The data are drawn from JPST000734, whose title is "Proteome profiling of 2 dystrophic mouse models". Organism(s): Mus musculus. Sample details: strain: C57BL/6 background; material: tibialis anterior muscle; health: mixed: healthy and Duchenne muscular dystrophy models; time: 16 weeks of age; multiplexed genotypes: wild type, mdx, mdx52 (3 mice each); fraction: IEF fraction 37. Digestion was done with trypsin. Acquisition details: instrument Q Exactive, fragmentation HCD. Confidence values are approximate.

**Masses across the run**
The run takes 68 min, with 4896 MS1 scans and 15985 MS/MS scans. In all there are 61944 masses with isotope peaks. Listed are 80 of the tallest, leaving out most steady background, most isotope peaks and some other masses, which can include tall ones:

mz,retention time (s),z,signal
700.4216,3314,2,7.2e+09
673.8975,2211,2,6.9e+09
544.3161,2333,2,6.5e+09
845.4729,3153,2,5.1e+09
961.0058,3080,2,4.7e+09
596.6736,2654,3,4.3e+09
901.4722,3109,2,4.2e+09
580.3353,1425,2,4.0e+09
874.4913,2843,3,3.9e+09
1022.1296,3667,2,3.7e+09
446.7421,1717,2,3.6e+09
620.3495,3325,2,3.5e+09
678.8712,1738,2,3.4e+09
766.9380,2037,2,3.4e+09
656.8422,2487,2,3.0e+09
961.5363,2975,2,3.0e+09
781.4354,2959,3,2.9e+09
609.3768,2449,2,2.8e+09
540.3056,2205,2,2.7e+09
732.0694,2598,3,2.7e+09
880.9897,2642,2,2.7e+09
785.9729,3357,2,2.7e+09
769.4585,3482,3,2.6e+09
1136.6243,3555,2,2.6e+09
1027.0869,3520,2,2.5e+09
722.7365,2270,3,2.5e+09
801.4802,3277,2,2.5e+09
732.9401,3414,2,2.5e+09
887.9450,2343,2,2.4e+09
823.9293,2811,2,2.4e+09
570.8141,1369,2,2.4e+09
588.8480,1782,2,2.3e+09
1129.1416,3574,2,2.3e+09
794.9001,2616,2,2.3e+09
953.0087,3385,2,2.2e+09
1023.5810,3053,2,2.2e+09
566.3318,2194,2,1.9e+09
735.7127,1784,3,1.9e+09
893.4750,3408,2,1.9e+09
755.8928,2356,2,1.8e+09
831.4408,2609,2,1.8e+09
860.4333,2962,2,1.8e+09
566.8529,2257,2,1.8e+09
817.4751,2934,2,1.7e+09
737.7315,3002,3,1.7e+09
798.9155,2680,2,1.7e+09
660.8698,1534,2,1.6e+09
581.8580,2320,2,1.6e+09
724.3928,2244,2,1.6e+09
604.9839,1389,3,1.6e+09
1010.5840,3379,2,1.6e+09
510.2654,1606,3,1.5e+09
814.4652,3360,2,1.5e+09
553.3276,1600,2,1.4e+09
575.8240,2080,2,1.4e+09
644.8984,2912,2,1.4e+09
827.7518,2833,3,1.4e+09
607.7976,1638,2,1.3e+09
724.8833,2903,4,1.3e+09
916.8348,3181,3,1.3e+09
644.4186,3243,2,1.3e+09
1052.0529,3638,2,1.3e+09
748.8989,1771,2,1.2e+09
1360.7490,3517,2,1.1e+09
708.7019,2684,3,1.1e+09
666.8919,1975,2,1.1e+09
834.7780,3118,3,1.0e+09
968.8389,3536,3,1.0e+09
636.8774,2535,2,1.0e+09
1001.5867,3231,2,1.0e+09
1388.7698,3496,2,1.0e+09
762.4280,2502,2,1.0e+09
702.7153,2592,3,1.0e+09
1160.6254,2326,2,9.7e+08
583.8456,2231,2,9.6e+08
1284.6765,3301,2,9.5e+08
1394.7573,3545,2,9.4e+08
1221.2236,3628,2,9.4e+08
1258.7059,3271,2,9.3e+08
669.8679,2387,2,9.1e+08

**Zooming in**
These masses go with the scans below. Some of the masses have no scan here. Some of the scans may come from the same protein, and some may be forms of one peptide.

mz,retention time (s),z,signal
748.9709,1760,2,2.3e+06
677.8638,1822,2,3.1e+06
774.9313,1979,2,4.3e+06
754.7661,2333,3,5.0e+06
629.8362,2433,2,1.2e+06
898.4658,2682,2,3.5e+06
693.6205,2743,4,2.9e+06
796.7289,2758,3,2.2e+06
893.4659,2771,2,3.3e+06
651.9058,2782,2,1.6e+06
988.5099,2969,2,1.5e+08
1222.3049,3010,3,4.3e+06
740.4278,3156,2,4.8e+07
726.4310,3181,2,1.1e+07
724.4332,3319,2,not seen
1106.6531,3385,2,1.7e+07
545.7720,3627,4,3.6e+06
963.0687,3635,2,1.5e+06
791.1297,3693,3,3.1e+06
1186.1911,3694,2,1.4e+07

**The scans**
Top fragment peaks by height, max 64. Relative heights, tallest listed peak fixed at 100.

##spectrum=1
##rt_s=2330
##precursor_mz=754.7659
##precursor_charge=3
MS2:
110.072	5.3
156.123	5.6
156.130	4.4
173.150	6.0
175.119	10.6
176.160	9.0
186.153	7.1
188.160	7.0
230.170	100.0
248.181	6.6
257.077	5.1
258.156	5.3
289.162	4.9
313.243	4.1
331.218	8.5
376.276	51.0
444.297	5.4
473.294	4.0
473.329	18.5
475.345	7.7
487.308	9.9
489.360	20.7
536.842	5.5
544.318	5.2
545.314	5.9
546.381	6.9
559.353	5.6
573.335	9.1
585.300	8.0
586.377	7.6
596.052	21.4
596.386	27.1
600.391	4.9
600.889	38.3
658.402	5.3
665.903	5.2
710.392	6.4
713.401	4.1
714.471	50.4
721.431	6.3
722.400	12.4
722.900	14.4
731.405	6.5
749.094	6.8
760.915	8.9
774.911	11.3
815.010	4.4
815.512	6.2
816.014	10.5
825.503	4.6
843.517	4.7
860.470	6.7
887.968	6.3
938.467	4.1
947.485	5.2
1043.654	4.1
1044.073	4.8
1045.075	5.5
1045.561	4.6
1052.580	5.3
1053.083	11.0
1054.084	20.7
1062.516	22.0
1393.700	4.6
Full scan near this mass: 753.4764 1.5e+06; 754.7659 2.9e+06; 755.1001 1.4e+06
Peptide call: [TMT6plex]-SSSDLK[Succinyl]DK[TMT6plex]EPQLK[TMT6plex] - 85%; alternatively none of these - 15%
From: Triadin (Trdn, E9Q9K5)
Matched peaks: 230.170 -> cleaved tag | 376.276 -> y1+ | 489.360 -> y2+ | 600.391 -> y3-NH3+ | 600.889 -> y6++ | 658.402 -> y7++ | 710.392 -> b8++ | 714.471 -> y4+ | 749.094 -> p-NH3+++ | 774.911 -> b9++ | 825.503 -> y5-H2O+ | 843.517 -> y5+ | 947.485 -> b6+ | 1062.516 -> b7+

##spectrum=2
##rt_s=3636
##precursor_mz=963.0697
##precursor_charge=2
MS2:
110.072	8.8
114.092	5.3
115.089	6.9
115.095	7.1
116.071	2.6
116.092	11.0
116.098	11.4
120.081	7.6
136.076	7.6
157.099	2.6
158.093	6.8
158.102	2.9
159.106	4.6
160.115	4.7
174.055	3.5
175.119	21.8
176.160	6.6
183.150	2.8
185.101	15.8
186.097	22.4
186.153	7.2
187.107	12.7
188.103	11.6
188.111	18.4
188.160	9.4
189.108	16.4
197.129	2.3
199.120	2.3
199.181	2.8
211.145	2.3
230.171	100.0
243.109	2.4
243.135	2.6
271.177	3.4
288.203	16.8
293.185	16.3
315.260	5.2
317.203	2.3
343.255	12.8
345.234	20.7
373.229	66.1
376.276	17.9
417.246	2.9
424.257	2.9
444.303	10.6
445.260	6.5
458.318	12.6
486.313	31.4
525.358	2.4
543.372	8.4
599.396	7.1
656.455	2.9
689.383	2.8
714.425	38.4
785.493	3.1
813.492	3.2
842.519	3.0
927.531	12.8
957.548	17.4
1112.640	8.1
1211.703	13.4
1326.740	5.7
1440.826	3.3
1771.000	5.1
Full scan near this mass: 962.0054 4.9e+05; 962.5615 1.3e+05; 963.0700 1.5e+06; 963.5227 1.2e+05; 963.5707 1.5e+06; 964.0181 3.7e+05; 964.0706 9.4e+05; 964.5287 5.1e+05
Peptide call: [TMT6plex]-E[Methyl]IIDVGGIQNLIELR - 90%
From: Ankyrin repeat domain-containing protein 2 (Ankrd2, Q9WV06)
Matched peaks: 158.093 -> y1-NH3+ | 175.119 -> y1+ | 230.171 -> cleaved tag | 271.177 -> y2-NH3+ | 288.203 -> y2+ | 345.234 -> a1+ | 373.229 -> b1+ | 417.246 -> y3+ | 458.318 -> a2+ | 486.313 -> b2+ | 599.396 -> b3+ | 714.425 -> b4+ | 785.493 -> a5+ | 813.492 -> b5+ | 927.531 -> b7+ | 1112.640 -> y10+ | 1211.703 -> y11+ | 1326.740 -> y12+

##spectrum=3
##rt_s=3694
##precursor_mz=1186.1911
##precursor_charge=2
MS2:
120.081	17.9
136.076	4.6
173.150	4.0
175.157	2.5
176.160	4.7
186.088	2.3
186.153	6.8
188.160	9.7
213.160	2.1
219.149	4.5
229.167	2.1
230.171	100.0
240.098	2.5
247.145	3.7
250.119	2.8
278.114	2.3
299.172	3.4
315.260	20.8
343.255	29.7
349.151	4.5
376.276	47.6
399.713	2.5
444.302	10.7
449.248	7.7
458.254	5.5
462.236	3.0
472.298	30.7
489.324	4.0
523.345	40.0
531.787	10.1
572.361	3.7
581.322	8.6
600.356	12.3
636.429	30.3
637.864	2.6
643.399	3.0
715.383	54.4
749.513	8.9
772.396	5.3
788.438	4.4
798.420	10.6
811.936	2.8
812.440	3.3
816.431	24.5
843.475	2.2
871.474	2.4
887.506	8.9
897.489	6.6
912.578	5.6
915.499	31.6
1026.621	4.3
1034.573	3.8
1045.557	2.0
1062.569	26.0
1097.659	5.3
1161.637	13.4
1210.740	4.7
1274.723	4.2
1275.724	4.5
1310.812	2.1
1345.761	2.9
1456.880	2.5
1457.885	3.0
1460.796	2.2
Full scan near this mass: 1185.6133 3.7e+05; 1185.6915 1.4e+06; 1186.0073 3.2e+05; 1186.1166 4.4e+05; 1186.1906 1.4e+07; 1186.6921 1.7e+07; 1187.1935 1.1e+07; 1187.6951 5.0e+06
Peptide call: [TMT6plex]-LEQDTVFVLANYILFK[TMT6plex] - 99%
From: Alpha-1-antitrypsin 1-5 (Serpina1e, Q00898)
Matched peaks: 120.081 -> immonium F | 136.076 -> immonium Y | 186.088 -> int(AN) | 213.160 -> int(VL) | 219.149 -> int(VF-CO) | 230.171 -> cleaved tag | 247.145 -> int(VF) | 250.119 -> int(NY-CO) | 278.114 -> int(NY) | 299.172 -> int(LAN) | 315.260 -> a1+ | 343.255 -> b1+ | 349.151 -> int(ANY) | 376.276 -> y1+ | 444.302 -> a2+ | 462.236 -> int(LANY) | 472.298 -> b2+ | 523.345 -> y2+ | 572.361 -> a3+ | 600.356 -> b3+ | 636.429 -> y3+ | 715.383 -> b4+ | 749.513 -> y4+ | 788.438 -> a5+ | 798.420 -> b5-H2O+ | 816.431 -> b5+ | 887.506 -> a6+ | 897.489 -> b6-H2O+ | 912.578 -> y5+ | 915.499 -> b6+ | 1026.621 -> y6+ | 1034.573 -> a7+ | 1062.569 -> b7+ | 1097.659 -> y7+ | 1161.637 -> b8+ | 1210.740 -> y8+ | 1274.723 -> b9+ | 1275.724 -> b9+ isotope | 1345.761 -> b10+ | 1456.880 -> y10+ | 1457.885 -> y10+ isotope

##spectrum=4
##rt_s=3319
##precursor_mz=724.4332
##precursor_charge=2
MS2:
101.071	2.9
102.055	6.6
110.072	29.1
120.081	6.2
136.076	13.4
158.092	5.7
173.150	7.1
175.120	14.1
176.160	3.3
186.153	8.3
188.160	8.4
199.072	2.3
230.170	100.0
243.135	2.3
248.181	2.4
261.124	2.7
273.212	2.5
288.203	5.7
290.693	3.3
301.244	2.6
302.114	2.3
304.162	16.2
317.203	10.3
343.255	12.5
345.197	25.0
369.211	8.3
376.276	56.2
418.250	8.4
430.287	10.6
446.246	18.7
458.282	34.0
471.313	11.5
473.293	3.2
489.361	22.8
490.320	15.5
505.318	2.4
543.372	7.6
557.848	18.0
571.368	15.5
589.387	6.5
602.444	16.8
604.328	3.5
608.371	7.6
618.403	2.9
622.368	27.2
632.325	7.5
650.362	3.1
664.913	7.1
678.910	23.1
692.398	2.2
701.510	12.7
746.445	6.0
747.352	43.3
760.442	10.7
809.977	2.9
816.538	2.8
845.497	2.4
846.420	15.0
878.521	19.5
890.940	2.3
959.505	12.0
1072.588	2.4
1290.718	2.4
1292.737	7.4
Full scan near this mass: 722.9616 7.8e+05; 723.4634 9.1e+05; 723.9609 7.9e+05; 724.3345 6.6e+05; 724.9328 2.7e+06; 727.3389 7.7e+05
Peptide call: [TMT6plex]-SEWDVLLK[TMT6plex] - 99%
From: S-adenosylmethionine decarboxylase proenzyme 1 (Amd1, P0DMN7) (or a close relative)
Matched peaks: 102.055 -> immonium E | 230.170 -> cleaved tag | 317.203 -> b1+ | 376.276 -> y1+ | 418.250 -> a2+ | 446.246 -> b2+ | 489.361 -> y2+ | 602.444 -> y3+ | 604.328 -> a3+ | 632.325 -> b3+ | 701.510 -> y4+ | 747.352 -> b4+ | 816.538 -> y5+ | 846.420 -> b5+ | 959.505 -> b6+ | 1072.588 -> b7+

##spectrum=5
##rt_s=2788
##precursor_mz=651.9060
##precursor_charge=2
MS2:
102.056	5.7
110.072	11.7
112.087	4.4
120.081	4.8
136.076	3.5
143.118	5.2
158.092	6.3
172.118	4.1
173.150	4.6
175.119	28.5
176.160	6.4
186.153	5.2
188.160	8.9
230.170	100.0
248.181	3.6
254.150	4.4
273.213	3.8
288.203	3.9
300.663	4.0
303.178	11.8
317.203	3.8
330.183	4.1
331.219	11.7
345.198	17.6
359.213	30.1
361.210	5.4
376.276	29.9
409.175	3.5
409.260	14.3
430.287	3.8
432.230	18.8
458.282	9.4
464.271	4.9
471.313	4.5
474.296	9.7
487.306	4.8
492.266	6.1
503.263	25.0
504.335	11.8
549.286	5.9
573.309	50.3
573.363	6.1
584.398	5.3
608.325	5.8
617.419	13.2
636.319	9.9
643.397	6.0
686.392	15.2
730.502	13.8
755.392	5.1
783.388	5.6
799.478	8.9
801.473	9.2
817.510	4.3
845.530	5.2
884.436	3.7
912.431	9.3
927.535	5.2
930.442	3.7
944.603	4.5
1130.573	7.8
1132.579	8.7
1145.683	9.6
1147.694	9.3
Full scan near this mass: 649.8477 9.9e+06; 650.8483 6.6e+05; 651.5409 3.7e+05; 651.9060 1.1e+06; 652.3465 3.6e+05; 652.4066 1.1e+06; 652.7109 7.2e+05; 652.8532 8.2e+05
Peptide call: [TMT6plex]-EVDILQK[TMT6plex] - 99%
From: Phosphorylase b kinase gamma catalytic chain, skeletal muscle/heart isoform (Phkg1, P07934)
Matched peaks: 102.056 -> immonium E | 230.170 -> cleaved tag | 331.219 -> a1+ | 359.213 -> b1+ | 376.276 -> y1+ | 430.287 -> a2+ | 458.282 -> b2+ | 487.306 -> y2-NH3+ | 504.335 -> y2+ | 573.309 -> b3+ | 617.419 -> y3+ | 643.397 -> p-NH3++ | 686.392 -> b4+ | 730.502 -> y4+ | 799.478 -> b5+ | 845.530 -> y5+ | 927.535 -> b6+ | 944.603 -> y6+

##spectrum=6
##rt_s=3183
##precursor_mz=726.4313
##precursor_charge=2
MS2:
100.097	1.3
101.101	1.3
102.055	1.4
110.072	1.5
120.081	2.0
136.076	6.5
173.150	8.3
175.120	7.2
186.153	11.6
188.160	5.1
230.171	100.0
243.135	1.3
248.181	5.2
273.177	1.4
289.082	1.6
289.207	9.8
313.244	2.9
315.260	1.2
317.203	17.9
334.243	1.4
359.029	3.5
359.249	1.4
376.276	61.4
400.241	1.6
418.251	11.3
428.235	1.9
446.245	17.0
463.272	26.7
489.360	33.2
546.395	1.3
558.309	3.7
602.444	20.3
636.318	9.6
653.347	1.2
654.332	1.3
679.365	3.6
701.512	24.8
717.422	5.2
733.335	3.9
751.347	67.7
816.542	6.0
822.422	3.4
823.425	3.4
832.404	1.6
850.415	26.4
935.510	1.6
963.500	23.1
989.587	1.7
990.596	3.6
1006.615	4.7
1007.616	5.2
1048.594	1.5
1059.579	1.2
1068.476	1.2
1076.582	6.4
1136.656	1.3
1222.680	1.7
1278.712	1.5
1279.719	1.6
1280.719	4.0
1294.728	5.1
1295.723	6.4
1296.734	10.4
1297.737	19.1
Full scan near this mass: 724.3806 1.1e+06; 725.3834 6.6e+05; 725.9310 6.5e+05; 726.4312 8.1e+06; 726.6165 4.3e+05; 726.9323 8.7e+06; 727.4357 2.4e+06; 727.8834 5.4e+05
Compared with scan 4, this peptide measures about 4.00 Da heavier. Recurring here: scan 4's b1+, b2+, y1+, y2+, y3+, y4+ and y5+. Moved by the same mass: scan 4's b3+ to 636.318, b4+ to 751.347, b5+ to 850.415, b6+ to 963.500, b7+ to 1076.582.
Peptide call: [TMT6plex]-SEW[Trp->Kynurenin]DVLLK[TMT6plex] - 90%
From: S-adenosylmethionine decarboxylase proenzyme 1 (Amd1, P0DMN7) (or a close relative)
Matched peaks: 102.055 -> immonium E | 230.171 -> cleaved tag | 289.207 -> a1+ | 317.203 -> b1+ | 359.249 -> y1-NH3+ | 376.276 -> y1+ | 418.251 -> a2+ | 428.235 -> b2-H2O+ | 446.245 -> b2+ | 489.360 -> y2+ | 602.444 -> y3+ | 636.318 -> b3+ | 701.512 -> y4+ | 717.422 -> p-H2O++ | 733.335 -> b4-H2O+ | 751.347 -> b4+ | 816.542 -> y5+ | 822.422 -> a5+ | 823.425 -> a5+ isotope | 832.404 -> b5-H2O+ | 850.415 -> b5+ | 935.510 -> a6+ | 963.500 -> b6+ | 989.587 -> y6-NH3+ | 1006.615 -> y6+ | 1007.616 -> y6+ isotope | 1048.594 -> a7+ | 1076.582 -> b7+

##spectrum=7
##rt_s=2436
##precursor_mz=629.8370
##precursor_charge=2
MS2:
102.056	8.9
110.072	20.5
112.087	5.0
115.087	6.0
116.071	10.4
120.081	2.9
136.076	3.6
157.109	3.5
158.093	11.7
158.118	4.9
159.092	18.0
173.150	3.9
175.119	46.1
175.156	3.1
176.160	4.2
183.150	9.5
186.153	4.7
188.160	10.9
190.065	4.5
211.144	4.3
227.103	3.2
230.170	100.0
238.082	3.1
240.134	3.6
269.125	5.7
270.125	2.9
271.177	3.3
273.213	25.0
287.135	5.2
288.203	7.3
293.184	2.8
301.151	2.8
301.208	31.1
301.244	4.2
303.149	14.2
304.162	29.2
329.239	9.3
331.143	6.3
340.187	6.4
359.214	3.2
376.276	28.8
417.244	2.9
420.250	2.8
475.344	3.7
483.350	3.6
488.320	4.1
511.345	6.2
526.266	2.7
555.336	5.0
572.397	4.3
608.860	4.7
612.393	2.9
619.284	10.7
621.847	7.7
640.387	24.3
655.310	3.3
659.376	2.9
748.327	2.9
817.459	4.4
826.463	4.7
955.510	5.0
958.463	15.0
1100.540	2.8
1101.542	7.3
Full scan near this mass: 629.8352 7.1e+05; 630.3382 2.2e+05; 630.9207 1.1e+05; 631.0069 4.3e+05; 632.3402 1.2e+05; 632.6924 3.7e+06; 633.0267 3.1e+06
Peptide call: [TMT6plex]-APIQ[Deamidated]WEER - 99%
From: Isocitrate dehydrogenase [NAD] subunit alpha, mitochondrial (Idh3a, Q9D6R2)
Matched peaks: 102.056 -> immonium E | 112.087 -> immonium R-NH3 | 157.109 -> y1-H2O+ | 158.093 -> y1-NH3+ | 159.092 -> immonium W | 175.119 -> y1+ | 230.170 -> cleaved tag | 273.213 -> a1+ | 287.135 -> y2-NH3+ | 301.208 -> b1+ | 304.162 -> y2+ | 340.187 -> int(PIQ[Deamidated]) | 483.350 -> a3+ | 511.345 -> b3+ | 526.266 -> int(PIQ[Deamidated]W) | 612.393 -> a4+ | 619.284 -> y4+ | 640.387 -> b4+ | 655.310 -> int(PIQ[Deamidated]WE) | 748.327 -> y5+ | 826.463 -> b5+ | 955.510 -> b6+ | 958.463 -> y7+

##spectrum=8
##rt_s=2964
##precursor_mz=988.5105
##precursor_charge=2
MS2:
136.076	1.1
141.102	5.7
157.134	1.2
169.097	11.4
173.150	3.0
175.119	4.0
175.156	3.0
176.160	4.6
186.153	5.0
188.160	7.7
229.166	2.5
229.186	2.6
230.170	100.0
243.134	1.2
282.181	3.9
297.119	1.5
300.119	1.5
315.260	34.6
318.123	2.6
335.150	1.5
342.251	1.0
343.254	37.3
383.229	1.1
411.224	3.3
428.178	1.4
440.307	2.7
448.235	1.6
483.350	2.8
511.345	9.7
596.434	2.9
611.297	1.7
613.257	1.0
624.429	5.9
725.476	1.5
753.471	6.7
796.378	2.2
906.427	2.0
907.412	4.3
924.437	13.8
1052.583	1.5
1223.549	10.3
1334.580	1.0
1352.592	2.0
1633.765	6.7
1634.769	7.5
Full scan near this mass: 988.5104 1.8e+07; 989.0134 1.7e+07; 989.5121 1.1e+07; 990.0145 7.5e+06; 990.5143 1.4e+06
Peptide call: [TMT6plex]-LPAIEPSDQGQYLC[Carbamidomethyl]R - 99%
From: Basement membrane-specific heparan sulfate proteoglycan core protein (Hspg2, Q05793)
Matched peaks: 136.076 -> immonium Y | 141.102 -> int(PA-CO) | 169.097 -> int(PA) | 175.119 -> y1+ | 230.170 -> cleaved tag | 243.134 -> int(IE) | 282.181 -> int(PAI) | 300.119 -> int(PSD) | 315.260 -> a1+ | 318.123 -> y2-NH3+ | 335.150 -> y2+ | 343.254 -> b1+ | 411.224 -> int(PAIE) | 428.178 -> int(PSDQ) | 440.307 -> b2+ | 448.235 -> y3+ | 483.350 -> a3+ | 511.345 -> b3+ | 596.434 -> a4+ | 611.297 -> y4+ | 613.257 -> int(PSDQGQ) | 624.429 -> b4+ | 725.476 -> a5+ | 753.471 -> b5+ | 796.378 -> y6+ | 907.412 -> y7-NH3+ | 924.437 -> y7+ | 1052.583 -> b8+ | 1223.549 -> y10+ | 1334.580 -> y11-H2O+ | 1352.592 -> y11+ | 1633.765 -> y14+ | 1634.769 -> y14+ isotope

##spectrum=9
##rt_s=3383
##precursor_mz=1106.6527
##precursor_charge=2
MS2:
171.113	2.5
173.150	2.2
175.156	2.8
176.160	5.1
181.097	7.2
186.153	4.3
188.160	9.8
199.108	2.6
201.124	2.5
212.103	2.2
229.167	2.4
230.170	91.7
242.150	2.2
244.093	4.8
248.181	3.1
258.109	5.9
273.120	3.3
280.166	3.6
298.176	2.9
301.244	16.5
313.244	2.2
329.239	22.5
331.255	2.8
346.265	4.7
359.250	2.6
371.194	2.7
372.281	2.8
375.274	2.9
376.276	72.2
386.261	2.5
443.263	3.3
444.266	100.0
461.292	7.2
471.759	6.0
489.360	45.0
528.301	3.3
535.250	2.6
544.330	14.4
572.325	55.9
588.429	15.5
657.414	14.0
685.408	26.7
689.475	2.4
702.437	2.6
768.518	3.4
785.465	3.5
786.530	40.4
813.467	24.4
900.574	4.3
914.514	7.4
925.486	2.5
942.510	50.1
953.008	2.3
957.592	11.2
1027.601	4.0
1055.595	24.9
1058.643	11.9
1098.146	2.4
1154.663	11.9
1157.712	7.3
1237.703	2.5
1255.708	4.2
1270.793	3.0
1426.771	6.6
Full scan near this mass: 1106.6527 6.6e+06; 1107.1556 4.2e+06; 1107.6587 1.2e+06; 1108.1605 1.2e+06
Peptide call: [TMT6plex]-VDQIQEIVTGNPTVIK[TMT6plex] - 99%
From: Ras GTPase-activating-like protein IQGAP1 (Iqgap1, Q9JKF1)
Matched peaks: 171.113 -> int(PT-CO) | 181.097 -> int(PT-H2O) | 199.108 -> int(PT) | 201.124 -> int(VT) | 212.103 -> int(NP) | 230.170 -> cleaved tag | 242.150 -> int(QI) | 244.093 -> int(DQ) | 258.109 -> int(QE) | 273.120 -> int(TGN) | 280.166 -> int(PTV-H2O) | 298.176 -> int(PTV) | 301.244 -> a1+ | 329.239 -> b1+ | 359.250 -> y1-NH3+ | 371.194 -> int(IQE) | 376.276 -> y1+ | 444.266 -> b2+ | 489.360 -> y2+ | 544.330 -> a3+ | 572.325 -> b3+ | 588.429 -> y3+ | 657.414 -> a4+ | 685.408 -> b4+ | 689.475 -> y4+ | 768.518 -> y5-H2O+ | 786.530 -> y5+ | 813.467 -> b5+ | 900.574 -> y6+ | 914.514 -> a6+ | 925.486 -> b6-NH3+ | 942.510 -> b6+ | 957.592 -> y7+ | 1027.601 -> a7+ | 1055.595 -> b7+ | 1058.643 -> y8+ | 1098.146 -> p-NH3++ | 1154.663 -> b8+ | 1157.712 -> y9+ | 1237.703 -> b9-H2O+ | 1255.708 -> b9+ | 1270.793 -> y10+ | 1426.771 -> b11+

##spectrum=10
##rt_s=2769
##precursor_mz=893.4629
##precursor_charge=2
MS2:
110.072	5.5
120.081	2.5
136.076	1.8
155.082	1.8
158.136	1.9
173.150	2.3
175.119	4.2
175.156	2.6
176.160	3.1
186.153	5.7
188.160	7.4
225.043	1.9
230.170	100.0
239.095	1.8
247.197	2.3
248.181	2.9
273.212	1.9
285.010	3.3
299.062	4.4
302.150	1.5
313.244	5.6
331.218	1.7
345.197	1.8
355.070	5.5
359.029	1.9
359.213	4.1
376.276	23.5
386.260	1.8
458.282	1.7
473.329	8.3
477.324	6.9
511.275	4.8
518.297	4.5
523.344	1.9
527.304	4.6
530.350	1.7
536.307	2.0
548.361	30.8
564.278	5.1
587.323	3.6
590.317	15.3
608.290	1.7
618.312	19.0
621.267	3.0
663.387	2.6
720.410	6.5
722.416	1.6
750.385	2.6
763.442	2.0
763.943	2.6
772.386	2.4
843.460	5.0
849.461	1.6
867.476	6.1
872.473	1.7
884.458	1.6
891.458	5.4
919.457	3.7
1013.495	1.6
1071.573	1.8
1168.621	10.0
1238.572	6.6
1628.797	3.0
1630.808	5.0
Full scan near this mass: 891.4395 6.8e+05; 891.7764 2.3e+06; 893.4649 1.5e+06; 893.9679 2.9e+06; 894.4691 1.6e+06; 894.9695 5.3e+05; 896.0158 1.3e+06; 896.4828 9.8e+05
Peptide call: [TMT6plex]-C[Carbamidomethyl]K[Succinyl]PGFFGDATK[TMT6plex] - 90%
From: Basement membrane-specific heparan sulfate proteoglycan core protein (Hspg2, Q05793)
Matched peaks: 120.081 -> immonium F | 230.170 -> cleaved tag | 302.150 -> int(PGF) | 376.276 -> y1+ | 477.324 -> y2+ | 530.350 -> y3-H2O+ | 548.361 -> y3+ | 590.317 -> a2+ | 618.312 -> b2+ | 621.267 -> int(PGFFGD) | 663.387 -> y4+ | 720.410 -> y5+ | 772.386 -> b4+ | 849.461 -> y6-H2O+ | 867.476 -> y6+ | 884.458 -> p-H2O++ | 891.458 -> a5+ | 919.457 -> b5+ | 1071.573 -> y8+ | 1168.621 -> y9+ | 1238.572 -> b8+

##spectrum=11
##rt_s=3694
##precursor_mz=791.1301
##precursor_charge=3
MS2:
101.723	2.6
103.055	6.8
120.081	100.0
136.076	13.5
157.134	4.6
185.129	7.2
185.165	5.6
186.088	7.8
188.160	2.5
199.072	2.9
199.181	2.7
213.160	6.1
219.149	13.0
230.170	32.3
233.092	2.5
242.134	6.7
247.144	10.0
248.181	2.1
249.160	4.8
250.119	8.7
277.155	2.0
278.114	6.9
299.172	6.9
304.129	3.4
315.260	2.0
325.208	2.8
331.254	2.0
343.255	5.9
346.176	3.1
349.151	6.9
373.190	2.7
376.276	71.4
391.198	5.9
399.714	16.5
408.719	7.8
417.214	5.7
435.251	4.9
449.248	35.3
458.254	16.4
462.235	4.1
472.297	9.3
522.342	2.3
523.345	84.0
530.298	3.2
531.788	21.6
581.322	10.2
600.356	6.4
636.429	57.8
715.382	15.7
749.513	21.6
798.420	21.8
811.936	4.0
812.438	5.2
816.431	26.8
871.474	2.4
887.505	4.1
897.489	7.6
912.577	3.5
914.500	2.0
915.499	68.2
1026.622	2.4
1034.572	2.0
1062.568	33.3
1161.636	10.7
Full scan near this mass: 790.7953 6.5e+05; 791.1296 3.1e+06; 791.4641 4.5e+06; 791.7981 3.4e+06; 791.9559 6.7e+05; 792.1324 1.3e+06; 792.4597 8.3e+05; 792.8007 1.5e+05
Same neutral mass as scan 3, at another charge and at about the same time. Recurring here: scan 3's b7+, b8+, y1+, y2+, y3+, y4+, y5+ and y6+.
Peptide call: [TMT6plex]-LEQDTVFVLANYILFK[TMT6plex] - 99%
From: Alpha-1-antitrypsin 1-5 (Serpina1e, Q00898)
Matched peaks: 120.081 -> immonium F | 136.076 -> immonium Y | 157.134 -> int(LA-CO) | 185.129 -> int(LA) | 185.165 -> int(VL-CO) | 186.088 -> int(AN) | 213.160 -> int(VL) | 219.149 -> int(VF-CO) | 230.170 -> cleaved tag | 247.144 -> int(VF) | 249.160 -> int(YI-CO) | 250.119 -> int(NY-CO) | 277.155 -> int(YI) | 278.114 -> int(NY) | 299.172 -> int(LAN) | 315.260 -> a1+ | 343.255 -> b1+ | 349.151 -> int(ANY) | 376.276 -> y1+ | 391.198 -> int(NYI) | 462.235 -> int(LANY) | 472.297 -> b2+ | 523.345 -> y2+ | 600.356 -> b3+ | 636.429 -> y3+ | 715.382 -> b4+ | 749.513 -> y4+ | 798.420 -> b5-H2O+ | 816.431 -> b5+ | 887.505 -> a6+ | 897.489 -> b6-H2O+ | 912.577 -> y5+ | 915.499 -> b6+ | 1026.622 -> y6+ | 1034.572 -> a7+ | 1062.568 -> b7+ | 1161.636 -> b8+

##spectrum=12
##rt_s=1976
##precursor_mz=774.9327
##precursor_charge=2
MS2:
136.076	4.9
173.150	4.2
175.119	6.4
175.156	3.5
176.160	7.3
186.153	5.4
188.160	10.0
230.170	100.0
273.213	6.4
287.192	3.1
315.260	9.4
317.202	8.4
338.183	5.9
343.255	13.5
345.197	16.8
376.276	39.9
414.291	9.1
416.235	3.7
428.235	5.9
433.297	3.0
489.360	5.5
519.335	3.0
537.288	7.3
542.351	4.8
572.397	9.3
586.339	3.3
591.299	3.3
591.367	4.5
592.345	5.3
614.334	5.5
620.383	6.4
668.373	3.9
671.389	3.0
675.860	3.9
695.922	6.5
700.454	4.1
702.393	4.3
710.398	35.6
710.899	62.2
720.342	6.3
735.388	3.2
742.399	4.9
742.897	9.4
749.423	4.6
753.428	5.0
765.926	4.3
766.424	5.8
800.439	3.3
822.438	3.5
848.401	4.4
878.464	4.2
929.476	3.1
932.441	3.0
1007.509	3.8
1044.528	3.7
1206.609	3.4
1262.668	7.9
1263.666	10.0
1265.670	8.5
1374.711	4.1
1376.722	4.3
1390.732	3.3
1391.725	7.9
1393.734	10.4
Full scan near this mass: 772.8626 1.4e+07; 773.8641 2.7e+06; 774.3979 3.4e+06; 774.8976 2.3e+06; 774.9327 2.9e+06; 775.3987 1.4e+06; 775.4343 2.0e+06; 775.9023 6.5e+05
Peptide call: [TMT6plex]-LAQEEETE[Methyl]K[TMT6plex] - 90%
From: Ankyrin repeat domain-containing protein 2 (Ankrd2, Q9WV06)
Matched peaks: 230.170 -> cleaved tag | 315.260 -> a1+ | 343.255 -> b1+ | 376.276 -> y1+ | 414.291 -> b2+ | 519.335 -> y2+ | 542.351 -> b3+ | 620.383 -> y3+ | 671.389 -> b4+ | 749.423 -> y4+ | 765.926 -> p-H2O++ | 766.424 -> p-NH3++ | 800.439 -> b5+ | 878.464 -> y5+ | 929.476 -> b6+ | 1007.509 -> y6+ | 1206.609 -> y8+

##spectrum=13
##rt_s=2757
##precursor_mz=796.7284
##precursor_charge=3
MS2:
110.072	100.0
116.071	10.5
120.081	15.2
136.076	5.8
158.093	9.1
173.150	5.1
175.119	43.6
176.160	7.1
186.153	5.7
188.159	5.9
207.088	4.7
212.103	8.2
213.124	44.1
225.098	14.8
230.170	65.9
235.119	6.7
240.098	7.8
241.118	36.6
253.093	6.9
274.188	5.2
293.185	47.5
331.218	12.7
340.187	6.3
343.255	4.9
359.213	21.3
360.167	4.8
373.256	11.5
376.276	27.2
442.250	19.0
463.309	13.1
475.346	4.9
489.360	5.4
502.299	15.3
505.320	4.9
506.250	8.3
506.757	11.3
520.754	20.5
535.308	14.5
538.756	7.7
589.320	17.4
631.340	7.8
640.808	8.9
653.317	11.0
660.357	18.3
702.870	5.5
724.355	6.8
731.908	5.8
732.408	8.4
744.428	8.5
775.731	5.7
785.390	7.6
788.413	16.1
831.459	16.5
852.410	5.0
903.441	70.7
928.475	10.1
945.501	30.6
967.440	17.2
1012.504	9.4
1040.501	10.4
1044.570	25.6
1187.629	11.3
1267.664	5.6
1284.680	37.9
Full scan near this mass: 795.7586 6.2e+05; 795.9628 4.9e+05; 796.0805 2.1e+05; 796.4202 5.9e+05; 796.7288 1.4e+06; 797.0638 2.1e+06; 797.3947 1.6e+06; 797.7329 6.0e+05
Peptide call: [TMT6plex]-EM[Oxidation]FAQDHPE[Methyl]VNSLEEVVR - 90%
From: NADP-dependent malic enzyme, mitochondrial (Me3, Q8BMF3)
Matched peaks: 110.072 -> immonium H | 120.081 -> immonium F | 158.093 -> y1-NH3+ | 175.119 -> y1+ | 213.124 -> int(PE[Methyl]-CO) | 225.098 -> int(DH-CO) | 230.170 -> cleaved tag | 235.119 -> int(HP) | 241.118 -> int(PE[Methyl]) | 253.093 -> int(DH) | 274.188 -> y2+ | 331.218 -> a1+ | 340.187 -> int(PE[Methyl]V) | 359.213 -> b1+ | 373.256 -> y3+ | 442.250 -> b2-CH4SO+ | 502.299 -> y4+ | 506.250 -> b2+ | 589.320 -> b3-CH4SO+ | 631.340 -> y5+ | 653.317 -> b3+ | 660.357 -> b4-CH4SO+ | 724.355 -> b4+ | 744.428 -> y6+ | 788.413 -> b5-CH4SO+ | 831.459 -> y7+ | 852.410 -> b5+ | 903.441 -> b6-CH4SO+ | 928.475 -> y8-NH3+ | 945.501 -> y8+ | 967.440 -> b6+ | 1040.501 -> b7-CH4SO+ | 1044.570 -> y9+ | 1187.629 -> y10+ | 1267.664 -> y11-NH3+ | 1284.680 -> y11+

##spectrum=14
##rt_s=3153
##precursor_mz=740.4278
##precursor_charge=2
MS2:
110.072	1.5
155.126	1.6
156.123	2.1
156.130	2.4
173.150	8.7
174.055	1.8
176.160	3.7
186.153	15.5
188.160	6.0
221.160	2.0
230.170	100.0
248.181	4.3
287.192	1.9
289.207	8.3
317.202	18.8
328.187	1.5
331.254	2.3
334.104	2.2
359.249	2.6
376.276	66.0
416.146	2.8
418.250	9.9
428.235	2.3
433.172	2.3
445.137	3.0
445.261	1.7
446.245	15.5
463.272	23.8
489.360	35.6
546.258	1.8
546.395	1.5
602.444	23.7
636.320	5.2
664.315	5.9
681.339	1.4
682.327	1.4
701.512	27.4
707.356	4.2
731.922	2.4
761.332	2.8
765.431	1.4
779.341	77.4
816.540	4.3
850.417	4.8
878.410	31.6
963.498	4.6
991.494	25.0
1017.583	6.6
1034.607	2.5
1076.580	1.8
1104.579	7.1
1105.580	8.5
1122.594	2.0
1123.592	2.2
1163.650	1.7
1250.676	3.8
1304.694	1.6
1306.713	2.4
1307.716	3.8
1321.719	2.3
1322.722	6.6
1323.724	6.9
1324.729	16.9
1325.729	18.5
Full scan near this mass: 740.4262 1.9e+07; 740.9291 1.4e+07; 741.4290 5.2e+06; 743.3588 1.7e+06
Compared with scan 4, this peptide measures about 31.99 Da heavier. Recurring here: that scan's b1+, b2+, y1+, y2+, y3+, y4+ and y5+. Shifted by that mass: scan 4's b3+ to 664.315, b4+ to 779.341, b5+ to 878.410, b6+ to 991.494, b7+ to 1104.579.
Peptide call: [TMT6plex]-SEW[Dioxidation]DVLLK[TMT6plex] - 90%
From: S-adenosylmethionine decarboxylase proenzyme 1 (Amd1, P0DMN7) (or a close relative)
Matched peaks: 230.170 -> cleaved tag | 289.207 -> a1+ | 317.202 -> b1+ | 328.187 -> int(DVL) | 334.104 -> int(W[Dioxidation]D) | 359.249 -> y1-NH3+ | 376.276 -> y1+ | 418.250 -> a2+ | 428.235 -> b2-H2O+ | 433.172 -> int(W[Dioxidation]DV) | 446.245 -> b2+ | 489.360 -> y2+ | 546.258 -> int(W[Dioxidation]DVL) | 602.444 -> y3+ | 636.320 -> a3+ | 664.315 -> b3+ | 701.512 -> y4+ | 761.332 -> b4-H2O+ | 779.341 -> b4+ | 816.540 -> y5+ | 850.417 -> a5+ | 878.410 -> b5+ | 963.498 -> a6+ | 991.494 -> b6+ | 1017.583 -> y6-NH3+ | 1034.607 -> y6+ | 1076.580 -> a7+ | 1104.579 -> b7+ | 1105.580 -> b7+ isotope | 1163.650 -> y7+

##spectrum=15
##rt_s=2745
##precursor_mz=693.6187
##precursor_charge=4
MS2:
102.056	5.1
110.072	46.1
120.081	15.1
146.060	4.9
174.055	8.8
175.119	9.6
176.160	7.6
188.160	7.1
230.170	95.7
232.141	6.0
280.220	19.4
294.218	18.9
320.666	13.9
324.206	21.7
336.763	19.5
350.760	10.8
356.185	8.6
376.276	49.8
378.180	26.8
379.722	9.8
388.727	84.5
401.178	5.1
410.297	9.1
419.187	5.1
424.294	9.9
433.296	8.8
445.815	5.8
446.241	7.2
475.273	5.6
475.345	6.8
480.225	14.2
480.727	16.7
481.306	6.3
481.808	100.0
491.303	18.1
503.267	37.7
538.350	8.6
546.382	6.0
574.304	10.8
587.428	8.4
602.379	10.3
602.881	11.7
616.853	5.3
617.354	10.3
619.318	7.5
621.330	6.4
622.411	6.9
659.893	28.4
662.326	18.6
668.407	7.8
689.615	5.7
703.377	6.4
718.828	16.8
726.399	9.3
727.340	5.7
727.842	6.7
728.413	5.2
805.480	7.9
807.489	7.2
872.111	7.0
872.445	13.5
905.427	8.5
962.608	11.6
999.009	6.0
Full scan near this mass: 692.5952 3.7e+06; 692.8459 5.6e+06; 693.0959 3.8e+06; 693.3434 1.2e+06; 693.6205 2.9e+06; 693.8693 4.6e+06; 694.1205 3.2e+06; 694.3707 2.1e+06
Peptide call: [TMT6plex]-K[TMT6plex]IFDLQDW[Dioxidation]SQEDERDK[TMT6plex] - 85%; alternatively none of these - 15%
From: Succinate--CoA ligase [ADP-forming] subunit beta, mitochondrial (Sucla2, Q9Z2I9)
Matched peaks: 102.056 -> immonium E | 120.081 -> immonium F | 230.170 -> cleaved tag | 294.218 -> b1++ | 324.206 -> y3++ | 350.760 -> b2++ | 376.276 -> y1+ | 379.722 -> y4-H2O++ | 388.727 -> y4++ | 401.178 -> int(DER) | 424.294 -> b3++ | 446.241 -> y5++ | 481.808 -> b4++ | 491.303 -> y2+ | 538.350 -> b5++ | 587.428 -> b1+ | 602.379 -> b6++ | 602.881 -> b6++ isotope | 659.893 -> b7++ | 718.828 -> y9-NH3++ | 727.340 -> y9++ | 727.842 -> y9++ isotope | 905.427 -> y12++ | 962.608 -> b4+

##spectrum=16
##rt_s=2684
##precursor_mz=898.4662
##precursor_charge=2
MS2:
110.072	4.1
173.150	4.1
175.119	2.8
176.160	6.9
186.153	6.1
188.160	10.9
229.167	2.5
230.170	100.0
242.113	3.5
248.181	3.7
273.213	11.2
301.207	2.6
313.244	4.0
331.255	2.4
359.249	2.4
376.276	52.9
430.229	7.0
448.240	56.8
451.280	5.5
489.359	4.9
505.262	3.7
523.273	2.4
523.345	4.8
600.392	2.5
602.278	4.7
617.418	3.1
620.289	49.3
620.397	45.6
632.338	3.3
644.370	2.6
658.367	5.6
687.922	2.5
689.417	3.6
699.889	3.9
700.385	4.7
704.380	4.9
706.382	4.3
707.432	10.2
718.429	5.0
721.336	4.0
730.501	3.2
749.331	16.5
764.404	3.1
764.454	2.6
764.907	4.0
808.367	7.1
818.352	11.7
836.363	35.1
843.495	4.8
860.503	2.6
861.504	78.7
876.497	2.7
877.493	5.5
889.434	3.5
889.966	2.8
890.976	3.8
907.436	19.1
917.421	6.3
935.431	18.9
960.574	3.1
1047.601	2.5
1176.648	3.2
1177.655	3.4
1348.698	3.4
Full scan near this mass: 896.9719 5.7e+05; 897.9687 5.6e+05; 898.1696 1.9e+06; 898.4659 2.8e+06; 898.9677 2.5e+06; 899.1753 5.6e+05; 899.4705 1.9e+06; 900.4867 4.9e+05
Peptide call: [TMT6plex]-AM[Oxidation]GDTEIK[TMT6plex]DGER - 90%
From: Coatomer subunit beta' (Copb2, O55029)
Matched peaks: 175.119 -> y1+ | 230.170 -> cleaved tag | 273.213 -> a1+ | 301.207 -> b1+ | 430.229 -> b2-H2O+ | 448.240 -> b2+ | 505.262 -> b3+ | 600.392 -> int(EIK[TMT6plex]) | 602.278 -> b4-H2O+ | 620.289 -> b4+ | 721.336 -> b5+ | 889.966 -> p-NH3++ | 1176.648 -> y8+ | 1177.655 -> y8+ isotope | 1348.698 -> y10+

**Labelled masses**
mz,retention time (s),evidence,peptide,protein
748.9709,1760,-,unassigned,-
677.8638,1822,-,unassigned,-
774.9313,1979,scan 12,[TMT6plex]-LAQEEETE[Methyl]K[TMT6plex],Ankrd2
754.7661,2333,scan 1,[TMT6plex]-SSSDLK[Succinyl]DK[TMT6plex]EPQLK[TMT6plex],Trdn
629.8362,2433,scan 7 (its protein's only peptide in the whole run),[TMT6plex]-APIQ[Deamidated]WEER,Idh3a (rests on one peptide)
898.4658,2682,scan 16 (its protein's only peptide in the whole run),[TMT6plex]-AM[Oxidation]GDTEIK[TMT6plex]DGER,Copb2 (rests on one peptide)
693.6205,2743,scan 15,[TMT6plex]-K[TMT6plex]IFDLQDW[Dioxidation]SQEDERDK[TMT6plex],Sucla2
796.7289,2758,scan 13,[TMT6plex]-EM[Oxidation]FAQDHPE[Methyl]VNSLEEVVR,Me3
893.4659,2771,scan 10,[TMT6plex]-C[Carbamidomethyl]K[Succinyl]PGFFGDATK[TMT6plex],Hspg2
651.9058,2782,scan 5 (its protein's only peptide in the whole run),[TMT6plex]-EVDILQK[TMT6plex],Phkg1 (rests on one peptide)
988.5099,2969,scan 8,[TMT6plex]-LPAIEPSDQGQYLC[Carbamidomethyl]R,Hspg2
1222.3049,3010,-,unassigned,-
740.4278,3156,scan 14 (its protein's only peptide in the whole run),[TMT6plex]-SEW[Dioxidation]DVLLK[TMT6plex],Amd1 (or a close relative) (rests on one peptide)
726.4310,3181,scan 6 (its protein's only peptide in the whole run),[TMT6plex]-SEW[Trp->Kynurenin]DVLLK[TMT6plex],Amd1 (or a close relative) (rests on one peptide)
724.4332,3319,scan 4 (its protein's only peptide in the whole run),[TMT6plex]-SEWDVLLK[TMT6plex],Amd1 (or a close relative) (rests on one peptide)
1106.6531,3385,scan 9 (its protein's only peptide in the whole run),[TMT6plex]-VDQIQEIVTGNPTVIK[TMT6plex],Iqgap1 (rests on one peptide)
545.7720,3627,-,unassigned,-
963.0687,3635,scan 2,[TMT6plex]-E[Methyl]IIDVGGIQNLIELR,Ankrd2
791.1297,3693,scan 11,[TMT6plex]-LEQDTVFVLANYILFK[TMT6plex],Serpina1e
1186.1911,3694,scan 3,[TMT6plex]-LEQDTVFVLANYILFK[TMT6plex],Serpina1e

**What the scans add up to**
- Scans 2 and 12: 2 peptides of Ankyrin repeat domain-containing protein 2 (Ankrd2, Q9WV06). These scans cover residues 18-26 and 74-88 of its 328 residues.
- Scans 8 and 10: 2 peptides of Basement membrane-specific heparan sulfate proteoglycan core protein (Hspg2, Q05793). These scans cover residues 795-805 and 1919-1933 of its 3707 residues.